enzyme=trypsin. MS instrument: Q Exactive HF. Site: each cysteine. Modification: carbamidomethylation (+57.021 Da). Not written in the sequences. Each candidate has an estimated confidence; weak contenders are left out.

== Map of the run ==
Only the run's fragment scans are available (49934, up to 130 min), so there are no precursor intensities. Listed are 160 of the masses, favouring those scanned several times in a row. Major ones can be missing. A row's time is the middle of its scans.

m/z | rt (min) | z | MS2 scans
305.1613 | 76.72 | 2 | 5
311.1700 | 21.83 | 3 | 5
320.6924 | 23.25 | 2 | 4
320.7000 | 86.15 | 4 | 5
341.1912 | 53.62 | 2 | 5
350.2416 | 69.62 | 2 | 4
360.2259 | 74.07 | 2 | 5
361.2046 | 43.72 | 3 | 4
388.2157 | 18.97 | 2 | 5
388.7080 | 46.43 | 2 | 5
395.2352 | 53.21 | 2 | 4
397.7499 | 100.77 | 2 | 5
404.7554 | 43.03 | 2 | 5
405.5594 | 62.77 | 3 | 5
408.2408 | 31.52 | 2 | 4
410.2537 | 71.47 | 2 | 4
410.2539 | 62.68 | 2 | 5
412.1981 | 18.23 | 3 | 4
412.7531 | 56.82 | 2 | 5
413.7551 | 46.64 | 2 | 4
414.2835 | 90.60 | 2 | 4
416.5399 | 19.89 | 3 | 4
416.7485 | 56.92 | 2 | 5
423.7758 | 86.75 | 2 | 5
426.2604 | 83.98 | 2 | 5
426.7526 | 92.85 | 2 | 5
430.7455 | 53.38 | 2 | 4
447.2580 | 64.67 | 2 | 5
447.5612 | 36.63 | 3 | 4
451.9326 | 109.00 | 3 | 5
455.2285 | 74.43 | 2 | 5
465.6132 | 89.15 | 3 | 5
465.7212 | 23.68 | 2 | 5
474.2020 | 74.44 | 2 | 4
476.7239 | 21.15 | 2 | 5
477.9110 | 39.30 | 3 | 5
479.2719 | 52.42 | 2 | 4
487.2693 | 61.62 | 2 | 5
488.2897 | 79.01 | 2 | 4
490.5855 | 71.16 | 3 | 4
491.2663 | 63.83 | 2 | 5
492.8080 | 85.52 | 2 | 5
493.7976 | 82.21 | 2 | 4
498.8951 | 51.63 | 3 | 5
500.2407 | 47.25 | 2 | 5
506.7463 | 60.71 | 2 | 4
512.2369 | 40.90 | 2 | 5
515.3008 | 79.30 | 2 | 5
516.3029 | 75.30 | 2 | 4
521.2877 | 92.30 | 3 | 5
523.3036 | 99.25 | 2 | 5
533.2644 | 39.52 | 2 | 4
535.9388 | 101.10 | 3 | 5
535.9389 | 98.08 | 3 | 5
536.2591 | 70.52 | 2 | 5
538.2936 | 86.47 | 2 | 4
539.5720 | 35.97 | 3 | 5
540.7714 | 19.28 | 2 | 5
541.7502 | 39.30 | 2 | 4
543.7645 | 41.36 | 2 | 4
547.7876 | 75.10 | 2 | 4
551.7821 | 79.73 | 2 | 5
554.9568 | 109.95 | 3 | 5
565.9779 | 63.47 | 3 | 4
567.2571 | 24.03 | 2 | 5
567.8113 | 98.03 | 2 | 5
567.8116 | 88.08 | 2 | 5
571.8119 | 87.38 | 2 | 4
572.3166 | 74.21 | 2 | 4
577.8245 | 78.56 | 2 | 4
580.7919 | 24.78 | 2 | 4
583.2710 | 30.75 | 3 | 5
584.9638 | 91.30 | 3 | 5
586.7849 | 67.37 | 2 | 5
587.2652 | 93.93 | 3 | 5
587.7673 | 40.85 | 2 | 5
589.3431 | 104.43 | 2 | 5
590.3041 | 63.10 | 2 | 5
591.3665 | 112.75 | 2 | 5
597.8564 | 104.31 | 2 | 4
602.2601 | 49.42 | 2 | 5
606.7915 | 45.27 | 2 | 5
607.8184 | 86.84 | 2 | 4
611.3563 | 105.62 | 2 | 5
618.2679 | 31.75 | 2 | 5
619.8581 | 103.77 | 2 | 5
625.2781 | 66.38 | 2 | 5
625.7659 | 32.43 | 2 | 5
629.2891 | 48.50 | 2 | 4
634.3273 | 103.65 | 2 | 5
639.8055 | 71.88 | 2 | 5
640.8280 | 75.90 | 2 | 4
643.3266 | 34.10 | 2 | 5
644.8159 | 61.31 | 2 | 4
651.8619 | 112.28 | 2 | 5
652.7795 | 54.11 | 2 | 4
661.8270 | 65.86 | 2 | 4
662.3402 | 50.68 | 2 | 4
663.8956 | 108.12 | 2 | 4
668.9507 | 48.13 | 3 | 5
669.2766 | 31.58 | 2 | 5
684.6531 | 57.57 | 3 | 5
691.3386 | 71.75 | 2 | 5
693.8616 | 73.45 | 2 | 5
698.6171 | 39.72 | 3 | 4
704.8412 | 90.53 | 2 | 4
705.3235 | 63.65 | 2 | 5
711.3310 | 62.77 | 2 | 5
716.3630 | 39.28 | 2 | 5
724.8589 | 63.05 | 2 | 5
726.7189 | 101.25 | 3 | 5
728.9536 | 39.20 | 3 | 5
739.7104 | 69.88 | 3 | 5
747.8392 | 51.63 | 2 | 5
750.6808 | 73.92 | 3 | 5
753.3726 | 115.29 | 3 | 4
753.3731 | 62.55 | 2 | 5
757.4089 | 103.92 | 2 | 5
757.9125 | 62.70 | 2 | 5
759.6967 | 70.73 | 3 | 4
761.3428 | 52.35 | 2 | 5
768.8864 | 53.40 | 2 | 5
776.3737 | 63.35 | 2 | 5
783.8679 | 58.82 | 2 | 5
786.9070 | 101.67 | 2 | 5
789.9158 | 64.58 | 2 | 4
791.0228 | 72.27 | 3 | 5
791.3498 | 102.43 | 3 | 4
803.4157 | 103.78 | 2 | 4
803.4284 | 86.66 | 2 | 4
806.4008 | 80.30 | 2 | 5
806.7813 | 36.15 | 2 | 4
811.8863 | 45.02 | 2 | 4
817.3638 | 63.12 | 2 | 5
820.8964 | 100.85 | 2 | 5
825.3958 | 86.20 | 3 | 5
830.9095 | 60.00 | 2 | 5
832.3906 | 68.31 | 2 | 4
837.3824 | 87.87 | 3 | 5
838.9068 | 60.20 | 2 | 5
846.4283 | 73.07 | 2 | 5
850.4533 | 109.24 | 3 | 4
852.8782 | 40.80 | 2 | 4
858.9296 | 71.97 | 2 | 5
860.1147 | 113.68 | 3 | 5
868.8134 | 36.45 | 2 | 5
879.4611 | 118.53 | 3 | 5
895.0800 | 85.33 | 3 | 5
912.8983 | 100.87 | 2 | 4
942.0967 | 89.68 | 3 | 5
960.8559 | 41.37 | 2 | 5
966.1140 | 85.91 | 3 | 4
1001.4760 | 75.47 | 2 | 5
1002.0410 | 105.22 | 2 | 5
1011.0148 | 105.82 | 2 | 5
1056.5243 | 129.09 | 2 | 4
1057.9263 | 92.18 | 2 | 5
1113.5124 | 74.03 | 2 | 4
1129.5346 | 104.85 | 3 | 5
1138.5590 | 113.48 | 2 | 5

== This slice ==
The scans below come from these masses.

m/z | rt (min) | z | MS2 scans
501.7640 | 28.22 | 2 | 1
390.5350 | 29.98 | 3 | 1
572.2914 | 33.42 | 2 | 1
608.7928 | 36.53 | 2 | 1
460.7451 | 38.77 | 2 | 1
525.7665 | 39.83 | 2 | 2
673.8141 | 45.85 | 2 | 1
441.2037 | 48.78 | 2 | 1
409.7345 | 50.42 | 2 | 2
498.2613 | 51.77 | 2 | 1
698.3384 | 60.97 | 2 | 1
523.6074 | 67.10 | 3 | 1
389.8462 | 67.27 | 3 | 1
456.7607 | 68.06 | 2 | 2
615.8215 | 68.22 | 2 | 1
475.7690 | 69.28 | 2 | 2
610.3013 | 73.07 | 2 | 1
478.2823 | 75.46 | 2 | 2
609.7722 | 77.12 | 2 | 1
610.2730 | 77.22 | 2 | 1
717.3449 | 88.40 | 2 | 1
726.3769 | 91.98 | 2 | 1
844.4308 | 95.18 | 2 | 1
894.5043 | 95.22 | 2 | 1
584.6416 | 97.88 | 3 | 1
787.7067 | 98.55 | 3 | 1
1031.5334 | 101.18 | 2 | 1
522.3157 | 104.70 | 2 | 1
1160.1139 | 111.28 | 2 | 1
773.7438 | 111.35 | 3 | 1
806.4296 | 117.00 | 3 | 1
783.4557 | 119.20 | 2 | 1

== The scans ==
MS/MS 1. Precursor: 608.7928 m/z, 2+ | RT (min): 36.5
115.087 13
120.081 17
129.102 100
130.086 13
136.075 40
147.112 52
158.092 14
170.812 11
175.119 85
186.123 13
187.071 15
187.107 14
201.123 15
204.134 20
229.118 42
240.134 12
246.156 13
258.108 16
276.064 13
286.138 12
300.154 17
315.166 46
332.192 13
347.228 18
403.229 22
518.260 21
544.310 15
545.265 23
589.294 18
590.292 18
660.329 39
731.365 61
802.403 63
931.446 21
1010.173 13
Matches:
- ADVEAAAADANAK - 0.99
Fragment assignments:
  147.11 y1
  332.19 y3
  403.23 y4
  518.26 y5
  589.29 y6
  660.33 y7
  731.37 y8
  802.40 y9
  931.45 y10
  187.07 b2
  286.14 b3
  129.10 y1-H2O
  130.09 y1-NH3
  201.12 y2-NH3
  315.17 y3-NH3
  229.12 VE internal
  258.11 AAD internal
  300.15 VEA internal

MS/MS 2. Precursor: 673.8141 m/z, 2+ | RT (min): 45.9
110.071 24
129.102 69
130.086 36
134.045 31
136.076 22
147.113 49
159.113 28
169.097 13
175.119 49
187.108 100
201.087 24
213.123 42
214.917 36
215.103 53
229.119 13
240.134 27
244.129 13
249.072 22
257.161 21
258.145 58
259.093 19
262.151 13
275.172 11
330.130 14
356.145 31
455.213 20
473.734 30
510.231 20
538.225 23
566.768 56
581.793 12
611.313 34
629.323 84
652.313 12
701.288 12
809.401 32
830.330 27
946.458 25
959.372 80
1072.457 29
Matches:
- DVADHYEELQK - 0.99
Fragment assignments:
  147.11 y1
  275.17 y2
  809.40 y6
  946.46 y7
  473.73 y7++
  566.77 y9++
  215.10 b2
  538.23 b5
  701.29 b6
  830.33 b7
  959.37 b8
  1072.46 b9
  129.10 y1-H2O
  130.09 y1-NH3
  257.16 y2-H2O
  187.11 a2
  258.15 a3
  510.23 a5
  259.09 EE internal
  110.07 Imm-H
  136.08 Imm-Y

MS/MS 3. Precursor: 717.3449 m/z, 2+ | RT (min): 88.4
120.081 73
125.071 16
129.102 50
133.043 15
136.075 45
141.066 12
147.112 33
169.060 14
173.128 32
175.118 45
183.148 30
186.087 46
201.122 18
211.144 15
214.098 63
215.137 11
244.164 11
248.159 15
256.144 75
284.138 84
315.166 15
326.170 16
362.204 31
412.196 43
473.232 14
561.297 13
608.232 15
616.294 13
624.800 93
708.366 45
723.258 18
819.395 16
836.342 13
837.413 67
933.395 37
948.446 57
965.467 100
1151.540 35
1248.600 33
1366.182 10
Matches:
- ANPWQEFAQNTK - 0.99
Fragment assignments:
  147.11 y1
  248.16 y2
  362.20 y3
  561.30 y5
  708.37 y6
  837.41 y7
  965.47 y8
  1151.54 y9
  1248.60 y10
  624.80 y10++
  186.09 b2
  129.10 y1-H2O
  473.23 y4-NH3
  819.40 y7-H2O
  948.45 y8-NH3
  616.29 y10-NH3++
  169.06 b2-NH3
  256.14 PW-CO internal
  284.14 PW internal
  412.20 PWQ internal
  120.08 Imm-F

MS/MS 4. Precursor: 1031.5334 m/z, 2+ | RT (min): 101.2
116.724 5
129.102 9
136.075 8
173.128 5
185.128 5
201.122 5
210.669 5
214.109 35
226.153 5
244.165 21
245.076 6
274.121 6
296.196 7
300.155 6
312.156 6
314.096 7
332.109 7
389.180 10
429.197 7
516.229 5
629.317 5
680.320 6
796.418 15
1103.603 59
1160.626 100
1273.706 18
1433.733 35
Matches:
- LADESICIGPPLATNSYLK - 0.99
Fragment assignments:
  796.42 y7
  1103.60 y10
  1160.63 y11
  1273.71 y12
  1433.73 y13
  185.13 b2
  300.16 b3
  429.20 b4
  516.23 b5
  629.32 b6
  129.10 y1-H2O
  173.13 SI-CO internal
  201.12 SI internal
  245.08 DE internal
  274.12 IC internal
  314.10 DES-H2O internal
  332.11 DES internal
  136.08 Imm-Y

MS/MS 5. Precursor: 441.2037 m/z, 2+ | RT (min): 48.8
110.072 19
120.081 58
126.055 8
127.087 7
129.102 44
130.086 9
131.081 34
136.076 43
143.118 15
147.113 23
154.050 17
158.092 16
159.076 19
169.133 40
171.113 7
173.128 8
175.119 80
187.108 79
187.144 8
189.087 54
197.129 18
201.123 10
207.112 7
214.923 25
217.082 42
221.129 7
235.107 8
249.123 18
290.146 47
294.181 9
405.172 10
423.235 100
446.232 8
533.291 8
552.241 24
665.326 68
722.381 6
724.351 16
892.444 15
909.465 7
Matches:
- SELFDDR - 0.98
Fragment assignments:
  175.12 y1
  290.15 y2
  405.17 y3
  552.24 y4
  665.33 y5
  217.08 b2
  158.09 y1-NH3
  189.09 a2
  120.08 Imm-F

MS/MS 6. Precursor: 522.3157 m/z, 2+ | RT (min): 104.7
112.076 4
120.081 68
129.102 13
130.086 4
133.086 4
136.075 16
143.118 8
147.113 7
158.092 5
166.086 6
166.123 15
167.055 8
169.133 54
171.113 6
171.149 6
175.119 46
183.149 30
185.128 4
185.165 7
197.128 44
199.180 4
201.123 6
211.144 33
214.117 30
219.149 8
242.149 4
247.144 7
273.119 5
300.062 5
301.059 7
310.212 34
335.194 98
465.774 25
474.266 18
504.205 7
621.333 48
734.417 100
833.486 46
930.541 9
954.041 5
Matches:
- LPVLFAIDR - 0.99
Fragment assignments:
  175.12 y1
  474.27 y4
  621.33 y5
  734.42 y6
  833.49 y7
  930.54 y8
  465.77 y8++
  211.14 b2
  310.21 b3
  158.09 y1-NH3
  273.12 y2-NH3
  183.15 a2
  169.13 PV-CO internal
  185.13 AI internal
  197.13 PV internal
  120.08 Imm-F

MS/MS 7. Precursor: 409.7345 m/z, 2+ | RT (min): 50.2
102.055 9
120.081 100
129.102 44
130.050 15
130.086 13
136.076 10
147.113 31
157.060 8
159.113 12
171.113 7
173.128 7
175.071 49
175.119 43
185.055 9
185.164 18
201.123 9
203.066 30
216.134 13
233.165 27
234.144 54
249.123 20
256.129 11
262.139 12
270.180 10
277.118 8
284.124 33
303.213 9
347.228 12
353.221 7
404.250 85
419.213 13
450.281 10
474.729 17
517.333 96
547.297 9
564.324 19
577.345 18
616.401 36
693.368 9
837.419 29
Matches:
- DSVIGLSK - 0.99
Fragment assignments:
  147.11 y1
  234.14 y2
  347.23 y3
  404.25 y4
  517.33 y5
  616.40 y6
  203.07 b2
  129.10 y1-H2O
  130.09 y1-NH3
  216.13 y2-H2O
  185.06 b2-H2O
  284.12 b3-H2O
  175.07 a2
  171.11 IG internal
  173.13 LS-CO internal
  201.12 LS internal
  270.18 VIG internal

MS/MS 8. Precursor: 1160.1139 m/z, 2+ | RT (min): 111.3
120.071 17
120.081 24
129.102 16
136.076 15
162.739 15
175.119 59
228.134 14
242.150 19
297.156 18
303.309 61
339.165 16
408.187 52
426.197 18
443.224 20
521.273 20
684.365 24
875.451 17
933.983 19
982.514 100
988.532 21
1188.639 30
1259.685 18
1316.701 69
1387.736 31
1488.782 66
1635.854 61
Matches:
- QINSLQFTAGATVINTAIEEAK - 0.99
Fragment assignments:
  875.45 y8
  988.53 y9
  1188.64 y11
  1259.69 y12
  1316.70 y13
  1387.74 y14
  1488.78 y15
  1635.85 y16
  982.51 y19++
  242.15 b2
  443.22 b4
  684.37 b6
  129.10 y1-H2O
  339.17 b3-NH3
  426.20 b4-NH3
  228.13 IN internal
  120.08 Imm-F

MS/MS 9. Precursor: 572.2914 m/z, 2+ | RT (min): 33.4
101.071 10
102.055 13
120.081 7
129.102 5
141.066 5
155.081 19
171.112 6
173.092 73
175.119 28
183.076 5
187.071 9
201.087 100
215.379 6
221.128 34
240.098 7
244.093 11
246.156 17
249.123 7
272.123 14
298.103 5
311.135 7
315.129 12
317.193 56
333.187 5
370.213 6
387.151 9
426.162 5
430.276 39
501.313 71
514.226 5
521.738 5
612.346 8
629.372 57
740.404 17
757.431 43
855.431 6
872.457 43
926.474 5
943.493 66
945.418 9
Matches:
- AEADQQAIAAR - 0.99
Fragment assignments:
  175.12 y1
  246.16 y2
  317.19 y3
  430.28 y4
  501.31 y5
  629.37 y6
  757.43 y7
  872.46 y8
  943.49 y9
  201.09 b2
  272.12 b3
  387.15 b4
  612.35 y6-NH3
  740.40 y7-NH3
  855.43 y8-NH3
  926.47 y9-NH3
  183.08 b2-H2O
  173.09 a2
  187.07 AD internal
  244.09 DQ internal
  315.13 ADQ internal
  101.07 Imm-Q
  102.06 Imm-E

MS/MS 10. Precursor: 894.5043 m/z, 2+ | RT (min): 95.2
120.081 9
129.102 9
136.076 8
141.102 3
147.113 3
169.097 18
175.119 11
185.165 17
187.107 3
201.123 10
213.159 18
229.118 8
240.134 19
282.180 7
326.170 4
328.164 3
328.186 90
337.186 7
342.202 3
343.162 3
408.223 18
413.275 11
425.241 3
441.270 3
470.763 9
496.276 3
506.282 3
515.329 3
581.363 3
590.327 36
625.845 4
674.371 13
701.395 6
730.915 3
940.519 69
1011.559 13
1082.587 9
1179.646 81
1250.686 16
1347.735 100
Matches:
- LVDLPAPAAPAAGEIQVR - 0.99
Fragment assignments:
  175.12 y1
  515.33 y4
  701.40 y6
  940.52 y9
  470.76 y9++
  1011.56 y10
  506.28 y10++
  1082.59 y11
  1179.65 y12
  590.33 y12++
  1250.69 y13
  625.85 y13++
  1347.74 y14
  674.37 y14++
  730.92 y15++
  213.16 b2
  328.19 b3
  441.27 b4
  185.17 a2
  413.28 a4
  141.10 PA-CO internal
  169.10 PA internal
  201.12 DL-CO internal
  229.12 DL internal
  240.13 APA internal
  282.18 LPA internal
  326.17 DLP internal
  337.19 PAPA internal
  408.22 PAPAA internal
  425.24 VDLP internal

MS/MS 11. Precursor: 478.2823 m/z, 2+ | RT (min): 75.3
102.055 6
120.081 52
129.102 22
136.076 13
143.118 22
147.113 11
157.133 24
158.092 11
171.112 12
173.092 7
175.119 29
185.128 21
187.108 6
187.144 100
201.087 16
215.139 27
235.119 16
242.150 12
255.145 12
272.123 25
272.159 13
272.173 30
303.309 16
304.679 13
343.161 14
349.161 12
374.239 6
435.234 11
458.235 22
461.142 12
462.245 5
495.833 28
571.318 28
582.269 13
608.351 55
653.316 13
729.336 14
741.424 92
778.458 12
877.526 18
Matches:
- TLGLLGEPR - 0.99
Fragment assignments:
  175.12 y1
  272.17 y2
  458.24 y4
  571.32 y5
  741.42 y7
  215.14 b2
  272.16 b3
  158.09 y1-NH3
  255.15 y2-NH3
  187.14 a2
  143.12 LG-CO internal
  171.11 LG internal
  102.06 Imm-E

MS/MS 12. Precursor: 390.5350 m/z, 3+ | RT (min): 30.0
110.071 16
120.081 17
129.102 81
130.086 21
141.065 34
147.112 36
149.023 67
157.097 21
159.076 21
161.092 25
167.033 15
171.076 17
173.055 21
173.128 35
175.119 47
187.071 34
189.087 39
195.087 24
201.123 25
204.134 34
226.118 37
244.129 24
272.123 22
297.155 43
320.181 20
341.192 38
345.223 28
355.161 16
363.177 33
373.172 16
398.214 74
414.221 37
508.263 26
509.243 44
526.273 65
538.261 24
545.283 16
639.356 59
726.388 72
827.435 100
Matches:
- AN[Deamidated]GVTSLQGHGK - 0.98
Fragment assignments:
  147.11 y1
  204.13 y2
  341.19 y3
  398.21 y4
  526.27 y5
  639.36 y6
  320.18 y6++
  726.39 y7
  827.44 y8
  414.22 y8++
  187.07 b2
  129.10 y1-H2O
  130.09 y1-NH3
  509.24 y5-NH3
  159.08 a2
  157.10 GV internal
  161.09 TS-CO internal
  171.08 TS-H2O internal
  173.06 N[Deamidated]G internal
  173.13 VT-CO internal
  189.09 TS internal
  195.09 GH internal
  201.12 VT internal
  272.12 N[Deamidated]GV internal
  373.17 N[Deamidated]GVT internal
  110.07 Imm-H

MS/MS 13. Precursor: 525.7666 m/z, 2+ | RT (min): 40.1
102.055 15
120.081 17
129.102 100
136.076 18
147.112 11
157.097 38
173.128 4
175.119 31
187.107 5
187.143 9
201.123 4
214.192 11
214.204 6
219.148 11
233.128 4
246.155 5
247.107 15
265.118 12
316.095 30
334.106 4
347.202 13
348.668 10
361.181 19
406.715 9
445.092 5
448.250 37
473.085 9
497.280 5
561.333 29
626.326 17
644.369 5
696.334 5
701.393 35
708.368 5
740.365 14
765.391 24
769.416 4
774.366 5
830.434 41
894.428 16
Matches:
- GVEGM[Oxidation]ITTAR - 0.99
Fragment assignments:
  175.12 y1
  246.16 y2
  347.20 y3
  448.25 y4
  561.33 y5
  708.37 y6
  765.39 y7
  894.43 y8
  157.10 b2
  644.37 y6-CH4SO
  701.39 y7-CH4SO
  830.43 y8-CH4SO
  129.10 a2
  316.10 EGM[Oxidation]-H2O internal
  334.11 EGM[Oxidation] internal
  102.06 Imm-E

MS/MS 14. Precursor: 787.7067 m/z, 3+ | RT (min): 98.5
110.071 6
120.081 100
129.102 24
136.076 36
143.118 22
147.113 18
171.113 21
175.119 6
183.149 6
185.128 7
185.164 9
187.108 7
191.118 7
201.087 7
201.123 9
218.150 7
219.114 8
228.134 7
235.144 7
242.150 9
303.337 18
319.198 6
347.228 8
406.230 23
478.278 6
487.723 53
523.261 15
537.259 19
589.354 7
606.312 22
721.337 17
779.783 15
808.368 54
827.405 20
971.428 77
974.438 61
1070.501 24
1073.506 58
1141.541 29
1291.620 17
Matches:
- AVVAHYADM[Oxidation]VFAVYSDAESTAK - 0.99
Fragment assignments:
  147.11 y1
  218.15 y2
  319.20 y3
  406.23 y4
  606.31 y6
  721.34 y7
  808.37 y8
  971.43 y9
  1070.50 y10
  1141.54 y11
  171.11 b2
  478.28 b5
  827.41 b8
  974.44 b9
  487.72 b9++
  1073.51 b10
  537.26 b10++
  1291.62 b12
  129.10 y1-H2O
  201.12 y2-NH3
  143.12 a2
  191.12 FA-CO internal
  201.09 AE internal
  219.11 FA internal
  110.07 Imm-H
  120.08 Imm-F
  136.08 Imm-Y

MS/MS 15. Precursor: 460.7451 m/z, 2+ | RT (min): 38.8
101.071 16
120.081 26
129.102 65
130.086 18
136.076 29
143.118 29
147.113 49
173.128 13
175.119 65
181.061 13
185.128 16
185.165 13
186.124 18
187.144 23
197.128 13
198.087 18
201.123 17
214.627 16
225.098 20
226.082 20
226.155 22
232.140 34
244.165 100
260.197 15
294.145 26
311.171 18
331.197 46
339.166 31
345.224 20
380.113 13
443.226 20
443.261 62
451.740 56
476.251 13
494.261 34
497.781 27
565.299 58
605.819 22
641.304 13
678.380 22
Matches:
- QNLAYSPK - 0.99
Fragment assignments:
  147.11 y1
  244.17 y2
  331.20 y3
  494.26 y4
  565.30 y5
  678.38 y6
  129.10 y1-H2O
  130.09 y1-NH3
  226.16 y2-H2O
  476.25 y4-H2O
  225.10 b2-H2O
  226.08 b2-NH3
  339.17 b3-NH3
  101.07 a1
  451.74 parent-H2O++
  185.13 LA internal
  136.08 Imm-Y

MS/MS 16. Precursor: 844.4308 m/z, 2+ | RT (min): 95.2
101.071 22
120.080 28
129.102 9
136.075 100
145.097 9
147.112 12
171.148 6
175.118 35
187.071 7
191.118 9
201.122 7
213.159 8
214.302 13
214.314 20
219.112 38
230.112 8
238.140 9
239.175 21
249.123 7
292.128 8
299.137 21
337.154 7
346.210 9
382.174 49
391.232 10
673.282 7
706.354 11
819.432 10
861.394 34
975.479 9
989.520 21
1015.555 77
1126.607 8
Matches:
- AFYYQPVLCTVQAK - 0.99
Fragment assignments:
  147.11 y1
  346.21 y3
  706.35 y6
  819.43 y7
  1015.56 y9
  219.11 b2
  382.17 b3
  129.10 y1-H2O
  201.12 y2-NH3
  191.12 a2
  213.16 VL internal
  292.13 YQ internal
  101.07 Imm-Q
  120.08 Imm-F
  136.08 Imm-Y

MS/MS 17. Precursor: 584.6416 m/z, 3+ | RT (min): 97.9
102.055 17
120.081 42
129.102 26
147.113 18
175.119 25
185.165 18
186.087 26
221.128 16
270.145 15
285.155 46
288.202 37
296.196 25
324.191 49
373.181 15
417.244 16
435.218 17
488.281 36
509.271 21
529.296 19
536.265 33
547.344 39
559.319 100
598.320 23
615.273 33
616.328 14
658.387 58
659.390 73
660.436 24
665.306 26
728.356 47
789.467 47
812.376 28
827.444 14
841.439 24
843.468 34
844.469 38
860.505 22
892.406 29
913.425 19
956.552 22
Matches:
- KASLESM[Oxidation]EAEISSLLK - 0.90
Fragment assignments:
  147.11 y1
  547.34 y5
  789.47 y7
  860.51 y8
  529.30 b5
  616.33 b6
  892.41 b8
  129.10 y1-H2O
  270.15 b3-NH3
  598.32 b6-H2O
  373.18 b7-H2O++
  102.06 Imm-E

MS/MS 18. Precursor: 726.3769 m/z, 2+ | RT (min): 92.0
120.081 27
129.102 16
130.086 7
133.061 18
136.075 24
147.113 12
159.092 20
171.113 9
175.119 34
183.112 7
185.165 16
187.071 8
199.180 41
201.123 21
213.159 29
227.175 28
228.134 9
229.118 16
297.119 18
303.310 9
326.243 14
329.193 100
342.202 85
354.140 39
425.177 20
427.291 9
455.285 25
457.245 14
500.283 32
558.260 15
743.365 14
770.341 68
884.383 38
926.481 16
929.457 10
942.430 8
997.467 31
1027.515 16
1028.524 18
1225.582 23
Matches:
- LIDILNPDNDPGR - 0.99
Fragment assignments:
  175.12 y1
  329.19 y3
  558.26 y5
  770.34 y7
  884.38 y8
  997.47 y9
  1225.58 y11
  227.18 b2
  342.20 b3
  455.29 b4
  199.18 a2
  427.29 a4
  201.12 ID-CO internal
  228.13 LN internal
  229.12 ID internal

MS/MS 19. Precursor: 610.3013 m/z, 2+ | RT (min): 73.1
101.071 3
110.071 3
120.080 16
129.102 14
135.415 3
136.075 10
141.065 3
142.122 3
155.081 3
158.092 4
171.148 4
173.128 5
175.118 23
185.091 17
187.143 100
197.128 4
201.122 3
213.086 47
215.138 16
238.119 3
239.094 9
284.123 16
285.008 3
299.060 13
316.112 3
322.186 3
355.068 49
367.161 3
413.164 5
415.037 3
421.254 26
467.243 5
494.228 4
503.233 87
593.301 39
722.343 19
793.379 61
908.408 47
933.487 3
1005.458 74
Matches:
- TLPDAEGDVFR - 0.99
Fragment assignments:
  175.12 y1
  322.19 y2
  421.25 y3
  593.30 y5
  722.34 y6
  793.38 y7
  908.41 y8
  1005.46 y9
  503.23 y9++
  215.14 b2
  158.09 y1-NH3
  494.23 y9-H2O++
  197.13 b2-H2O
  187.14 a2
  185.09 PD-CO internal
  213.09 PD internal
  284.12 PDA internal
  316.11 DAE internal
  413.16 PDAE internal
  120.08 Imm-F

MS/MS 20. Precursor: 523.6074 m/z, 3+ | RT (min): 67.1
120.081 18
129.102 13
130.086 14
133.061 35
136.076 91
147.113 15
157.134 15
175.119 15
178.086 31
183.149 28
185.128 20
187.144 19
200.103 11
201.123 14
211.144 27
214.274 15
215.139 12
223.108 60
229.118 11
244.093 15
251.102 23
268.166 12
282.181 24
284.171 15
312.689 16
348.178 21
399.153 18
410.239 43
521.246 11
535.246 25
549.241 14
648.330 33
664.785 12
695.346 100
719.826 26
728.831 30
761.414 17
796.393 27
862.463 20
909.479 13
Matches:
- YSPLAQITPENAHK - 0.90
Fragment assignments:
  147.11 y1
  284.17 y2
  695.35 y6
  348.18 y6++
  796.39 y7
  909.48 y8
  251.10 b2
  129.10 y1-H2O
  130.09 y1-NH3
  223.11 a2
  282.18 PLA internal
  410.24 PLAQ internal
  549.24 PENAH internal
  136.08 Imm-Y

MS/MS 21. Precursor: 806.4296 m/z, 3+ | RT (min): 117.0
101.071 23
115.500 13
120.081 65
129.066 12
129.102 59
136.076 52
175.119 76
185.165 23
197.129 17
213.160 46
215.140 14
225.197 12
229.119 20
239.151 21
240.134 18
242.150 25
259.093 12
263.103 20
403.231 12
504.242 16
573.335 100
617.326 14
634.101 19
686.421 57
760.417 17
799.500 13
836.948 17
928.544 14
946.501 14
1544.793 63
Matches:
- GALDFIQKPFNEEELLGLVER - 0.99
Fragment assignments:
  175.12 y1
  403.23 y3
  573.34 y5
  686.42 y6
  799.50 y7
  928.54 y8
  1544.79 y13
  836.95 y14++
  129.07 b2
  242.15 b3
  504.24 b5
  617.33 b6
  101.07 a2
  185.17 LV-CO internal
  213.16 LV internal
  229.12 LD internal
  259.09 EE internal
  263.10 DF internal
  120.08 Imm-F

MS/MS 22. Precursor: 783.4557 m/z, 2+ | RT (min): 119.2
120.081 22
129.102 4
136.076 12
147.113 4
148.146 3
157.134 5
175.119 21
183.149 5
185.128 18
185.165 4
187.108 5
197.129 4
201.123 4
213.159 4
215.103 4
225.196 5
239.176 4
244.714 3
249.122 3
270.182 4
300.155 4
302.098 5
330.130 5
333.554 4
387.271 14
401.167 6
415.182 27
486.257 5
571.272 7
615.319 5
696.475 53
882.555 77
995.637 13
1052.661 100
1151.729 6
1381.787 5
Matches:
- LADDVGIWPLVVIR - 0.99
Fragment assignments:
  175.12 y1
  387.27 y3
  696.48 y6
  882.56 y7
  995.64 y8
  1052.66 y9
  1151.73 y10
  1381.79 y12
  185.13 b2
  300.16 b3
  415.18 b4
  571.27 b6
  157.13 a2
  185.17 LV-CO internal
  187.11 DV-CO internal
  213.16 LV internal
  215.10 DV internal
  270.18 VGI internal
  302.10 ADD internal
  330.13 DDV internal
  401.17 ADDV internal

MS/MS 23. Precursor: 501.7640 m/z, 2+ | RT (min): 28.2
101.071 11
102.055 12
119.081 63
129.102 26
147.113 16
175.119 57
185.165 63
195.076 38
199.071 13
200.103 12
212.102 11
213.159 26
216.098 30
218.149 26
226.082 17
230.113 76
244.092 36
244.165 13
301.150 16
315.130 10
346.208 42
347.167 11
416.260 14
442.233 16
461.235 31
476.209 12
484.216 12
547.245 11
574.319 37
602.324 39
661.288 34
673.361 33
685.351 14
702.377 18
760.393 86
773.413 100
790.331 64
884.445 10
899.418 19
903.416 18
Matches:
- TQAQLDGAAK - 0.99
Fragment assignments:
  147.11 y1
  218.15 y2
  346.21 y4
  461.24 y5
  574.32 y6
  702.38 y7
  773.41 y8
  230.11 b2
  301.15 b3
  129.10 y1-H2O
  685.35 y7-NH3
  884.45 y9-NH3
  442.23 y9-H2O++
  212.10 b2-H2O
  200.10 GAA internal
  244.09 DGA internal
  315.13 DGAA internal
  101.07 Imm-Q
Likely also present: VLENAEGDR, charge 2, m/z 501.75; its peaks: y1 175.12, b2 213.16, y3 347.17, y4 476.21, y5 547.25, y6 661.29, y7 790.33, y8 903.42

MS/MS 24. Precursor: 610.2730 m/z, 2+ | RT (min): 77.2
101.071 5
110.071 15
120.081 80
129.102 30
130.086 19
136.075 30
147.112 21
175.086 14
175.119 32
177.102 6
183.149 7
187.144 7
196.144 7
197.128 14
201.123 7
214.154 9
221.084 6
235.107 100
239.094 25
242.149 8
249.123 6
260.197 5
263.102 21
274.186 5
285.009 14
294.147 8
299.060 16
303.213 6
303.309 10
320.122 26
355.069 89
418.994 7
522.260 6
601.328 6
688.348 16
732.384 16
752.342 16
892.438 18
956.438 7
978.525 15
Matches:
- DFGFTEVEM[Oxidation]K isolated at M+1 - 0.99
Fragment assignments:
  147.11 y1
  294.15 y2
  522.26 y4
  752.34 y6
  956.44 y8
  263.10 b2
  320.12 b3
  129.10 y1-H2O
  130.09 y1-NH3
  688.35 y6-CH4SO
  892.44 y8-CH4SO
  235.11 a2
  249.12 FT internal
  120.08 Imm-F

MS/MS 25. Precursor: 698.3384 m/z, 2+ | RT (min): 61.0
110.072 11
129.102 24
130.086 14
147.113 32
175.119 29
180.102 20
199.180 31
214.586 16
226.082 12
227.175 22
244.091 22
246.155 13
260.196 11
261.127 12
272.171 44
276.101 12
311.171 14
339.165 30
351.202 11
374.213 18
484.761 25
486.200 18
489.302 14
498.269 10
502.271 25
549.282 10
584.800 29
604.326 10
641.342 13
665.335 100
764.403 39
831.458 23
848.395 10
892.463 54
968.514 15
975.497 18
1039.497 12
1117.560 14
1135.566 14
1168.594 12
Matches:
- ENLM[Oxidation]QVYQQAR - 0.99
Fragment assignments:
  175.12 y1
  246.16 y2
  374.21 y3
  502.27 y4
  665.34 y5
  764.40 y6
  892.46 y7
  1039.50 y8
  244.09 b2
  975.50 y8-CH4SO
  226.08 b2-H2O
  339.17 b3-H2O
  486.20 b4-H2O
  261.13 LM[Oxidation] internal
  276.10 M[Oxidation]Q internal

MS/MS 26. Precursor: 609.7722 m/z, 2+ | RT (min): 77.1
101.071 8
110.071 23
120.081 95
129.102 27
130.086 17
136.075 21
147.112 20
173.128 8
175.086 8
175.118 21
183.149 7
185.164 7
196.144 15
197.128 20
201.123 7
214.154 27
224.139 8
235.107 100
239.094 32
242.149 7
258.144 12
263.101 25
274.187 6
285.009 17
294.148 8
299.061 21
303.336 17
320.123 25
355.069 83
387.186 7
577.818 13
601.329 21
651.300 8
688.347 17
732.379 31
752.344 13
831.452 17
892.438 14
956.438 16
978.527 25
Matches:
- DFGFTEVEM[Oxidation]K - 0.99
Fragment assignments:
  147.11 y1
  294.15 y2
  651.30 y5
  752.34 y6
  956.44 y8
  263.10 b2
  320.12 b3
  129.10 y1-H2O
  130.09 y1-NH3
  688.35 y6-CH4SO
  892.44 y8-CH4SO
  235.11 a2
  120.08 Imm-F

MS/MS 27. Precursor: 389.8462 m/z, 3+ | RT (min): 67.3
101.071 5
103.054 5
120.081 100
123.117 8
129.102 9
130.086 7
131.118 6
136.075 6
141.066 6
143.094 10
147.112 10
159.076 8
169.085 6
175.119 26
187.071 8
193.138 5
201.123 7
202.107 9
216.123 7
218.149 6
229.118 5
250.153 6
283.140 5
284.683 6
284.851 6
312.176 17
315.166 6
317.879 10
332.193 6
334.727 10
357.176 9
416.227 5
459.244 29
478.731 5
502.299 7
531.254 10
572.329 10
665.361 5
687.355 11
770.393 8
Matches:
- FGEM[Oxidation]DIFHR - 0.99
Fragment assignments:
  175.12 y1
  312.18 y2
  459.24 y3
  572.33 y4
  687.36 y5
  770.39 y6-CH4SO
  159.08 GE-CO internal
  187.07 GE internal
  201.12 DI-CO internal
  229.12 DI internal
  120.08 Imm-F

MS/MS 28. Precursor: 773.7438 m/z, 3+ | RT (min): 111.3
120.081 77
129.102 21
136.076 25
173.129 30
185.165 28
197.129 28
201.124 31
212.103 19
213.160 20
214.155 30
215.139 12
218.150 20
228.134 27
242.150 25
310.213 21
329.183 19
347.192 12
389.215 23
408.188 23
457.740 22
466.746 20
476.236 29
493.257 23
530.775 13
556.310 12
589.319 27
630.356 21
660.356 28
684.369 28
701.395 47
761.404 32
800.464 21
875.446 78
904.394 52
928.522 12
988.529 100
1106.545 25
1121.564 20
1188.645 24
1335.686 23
Same neutral mass as scan 8, at another charge and at about the same time. Shared peaks include scan 8's b2, b6, y8, y9 and y11.
Matches:
- QINSLQFTAGATVINTAIEEAK - 0.99
Fragment assignments:
  218.15 y2
  347.19 y3
  476.24 y4
  589.32 y5
  660.36 y6
  761.40 y7
  875.45 y8
  988.53 y9
  1188.65 y11
  242.15 b2
  556.31 b5
  684.37 b6
  129.10 y1-H2O
  201.12 y2-NH3
  329.18 y3-H2O
  214.16 a2
  185.17 VI-CO internal
  213.16 VI internal
  228.13 IN internal
  120.08 Imm-F
Likely also present: HFGFTAENVADTVQVALQNAGK, charge 3, m/z 773.06; its peaks: y4 389.22, y6 630.36, y7 701.40, y8 800.46, b8 904.39, y9 928.52

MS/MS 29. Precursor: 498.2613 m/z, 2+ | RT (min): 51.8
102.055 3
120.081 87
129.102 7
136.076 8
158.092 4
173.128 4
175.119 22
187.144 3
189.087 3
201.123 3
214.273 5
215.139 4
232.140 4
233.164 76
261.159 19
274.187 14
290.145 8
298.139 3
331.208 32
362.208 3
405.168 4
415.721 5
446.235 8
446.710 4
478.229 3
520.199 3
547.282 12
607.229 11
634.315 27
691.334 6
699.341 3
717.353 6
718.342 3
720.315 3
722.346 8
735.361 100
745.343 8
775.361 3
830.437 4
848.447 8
Matches:
- FLTSTDVGR - 0.99
Fragment assignments:
  175.12 y1
  232.14 y2
  331.21 y3
  446.24 y4
  547.28 y5
  634.32 y6
  735.36 y7
  848.45 y8
  261.16 b2
  362.21 b3
  158.09 y1-NH3
  717.35 y7-H2O
  718.34 y7-NH3
  830.44 y8-H2O
  415.72 y8-H2O++
  233.16 a2
  187.14 LT-CO internal
  189.09 TS internal
  215.14 LT internal
  120.08 Imm-F
Likely also present: SKDFPAEISDDDR, charge 3, m/z 498.90; its peaks: y2 290.15, b4 478.23, y4 520.20, y5 607.23, y6 720.32, b7 775.36

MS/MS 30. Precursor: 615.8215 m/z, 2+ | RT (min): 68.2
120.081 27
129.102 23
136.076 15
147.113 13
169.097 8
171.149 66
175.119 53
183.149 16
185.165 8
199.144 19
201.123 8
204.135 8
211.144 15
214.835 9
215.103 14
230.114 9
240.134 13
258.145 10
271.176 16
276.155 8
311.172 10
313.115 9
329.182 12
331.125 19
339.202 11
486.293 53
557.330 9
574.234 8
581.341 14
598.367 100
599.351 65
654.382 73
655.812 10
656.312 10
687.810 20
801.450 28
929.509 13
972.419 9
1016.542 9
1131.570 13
Matches:
- VN[Deamidated]SGAFPAPIEK - 0.99
Fragment assignments:
  147.11 y1
  276.16 y2
  486.29 y4
  557.33 y5
  654.38 y6
  801.45 y7
  929.51 y9
  1016.54 y10
  1131.57 y11
  215.10 b2
  129.10 y1-H2O
  258.15 y2-H2O
  331.13 N[Deamidated]SGA internal
  120.08 Imm-F

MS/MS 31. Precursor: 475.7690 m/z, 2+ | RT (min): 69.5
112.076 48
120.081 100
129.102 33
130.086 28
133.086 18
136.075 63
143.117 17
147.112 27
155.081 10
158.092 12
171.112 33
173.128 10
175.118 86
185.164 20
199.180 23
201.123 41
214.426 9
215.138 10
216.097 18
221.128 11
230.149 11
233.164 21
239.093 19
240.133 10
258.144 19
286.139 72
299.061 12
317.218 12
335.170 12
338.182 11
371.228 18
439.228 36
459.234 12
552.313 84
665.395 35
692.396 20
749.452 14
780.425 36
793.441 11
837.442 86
Matches:
- LGDIITYR - 0.99
Fragment assignments:
  175.12 y1
  338.18 y2
  439.23 y3
  552.31 y4
  665.40 y5
  780.43 y6
  837.44 y7
  171.11 b2
  286.14 b3
  158.09 y1-NH3
  143.12 a2
  258.14 a3
  215.14 IT internal
  136.08 Imm-Y

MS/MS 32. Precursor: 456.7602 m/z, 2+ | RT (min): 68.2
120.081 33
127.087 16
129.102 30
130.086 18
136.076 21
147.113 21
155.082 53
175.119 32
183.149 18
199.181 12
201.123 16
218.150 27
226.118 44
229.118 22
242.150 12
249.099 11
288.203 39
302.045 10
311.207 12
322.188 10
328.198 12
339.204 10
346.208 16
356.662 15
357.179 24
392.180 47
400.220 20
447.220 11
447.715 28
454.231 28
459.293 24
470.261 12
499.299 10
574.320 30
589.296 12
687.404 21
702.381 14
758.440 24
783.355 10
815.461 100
Matches:
- PGAIDLQAK - 0.99
Fragment assignments:
  147.11 y1
  218.15 y2
  346.21 y3
  459.29 y4
  574.32 y5
  687.40 y6
  758.44 y7
  815.46 y8
  155.08 b2
  226.12 b3
  339.20 b4
  454.23 b5
  129.10 y1-H2O
  130.09 y1-NH3
  201.12 y2-NH3
  328.20 y3-H2O
  127.09 a2
  311.21 a4
  229.12 ID internal
  242.15 LQ internal
  357.18 DLQ internal
  470.26 IDLQ internal

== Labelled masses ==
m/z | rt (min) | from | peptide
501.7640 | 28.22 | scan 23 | TQAQLDGAAK
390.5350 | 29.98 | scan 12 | AN[Deamidated]GVTSLQGHGK
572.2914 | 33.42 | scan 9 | AEADQQAIAAR
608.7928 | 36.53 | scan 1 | ADVEAAAADANAK
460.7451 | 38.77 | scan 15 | QNLAYSPK
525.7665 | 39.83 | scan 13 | GVEGM[Oxidation]ITTAR
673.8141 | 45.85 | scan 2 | DVADHYEELQK
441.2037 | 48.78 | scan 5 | SELFDDR
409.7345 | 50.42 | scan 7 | DSVIGLSK
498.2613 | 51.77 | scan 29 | FLTSTDVGR
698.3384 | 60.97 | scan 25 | ENLM[Oxidation]QVYQQAR
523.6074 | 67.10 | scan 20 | YSPLAQITPENAHK
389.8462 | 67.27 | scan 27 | FGEM[Oxidation]DIFHR
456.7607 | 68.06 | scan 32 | PGAIDLQAK
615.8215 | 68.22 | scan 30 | VN[Deamidated]SGAFPAPIEK
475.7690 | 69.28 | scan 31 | LGDIITYR
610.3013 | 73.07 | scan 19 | TLPDAEGDVFR
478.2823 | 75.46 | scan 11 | TLGLLGEPR
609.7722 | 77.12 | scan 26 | DFGFTEVEM[Oxidation]K
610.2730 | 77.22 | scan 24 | DFGFTEVEM[Oxidation]K isolated at M+1
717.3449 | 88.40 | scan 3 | ANPWQEFAQNTK
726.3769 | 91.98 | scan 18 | LIDILNPDNDPGR
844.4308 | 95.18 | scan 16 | AFYYQPVLCTVQAK
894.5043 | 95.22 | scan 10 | LVDLPAPAAPAAGEIQVR
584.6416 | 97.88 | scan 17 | KASLESM[Oxidation]EAEISSLLK
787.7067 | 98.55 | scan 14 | AVVAHYADM[Oxidation]VFAVYSDAESTAK
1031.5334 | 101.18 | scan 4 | LADESICIGPPLATNSYLK
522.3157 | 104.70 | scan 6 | LPVLFAIDR
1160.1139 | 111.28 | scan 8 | QINSLQFTAGATVINTAIEEAK
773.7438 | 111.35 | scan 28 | QINSLQFTAGATVINTAIEEAK
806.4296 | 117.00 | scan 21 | GALDFIQKPFNEEELLGLVER
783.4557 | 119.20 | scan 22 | LADDVGIWPLVVIR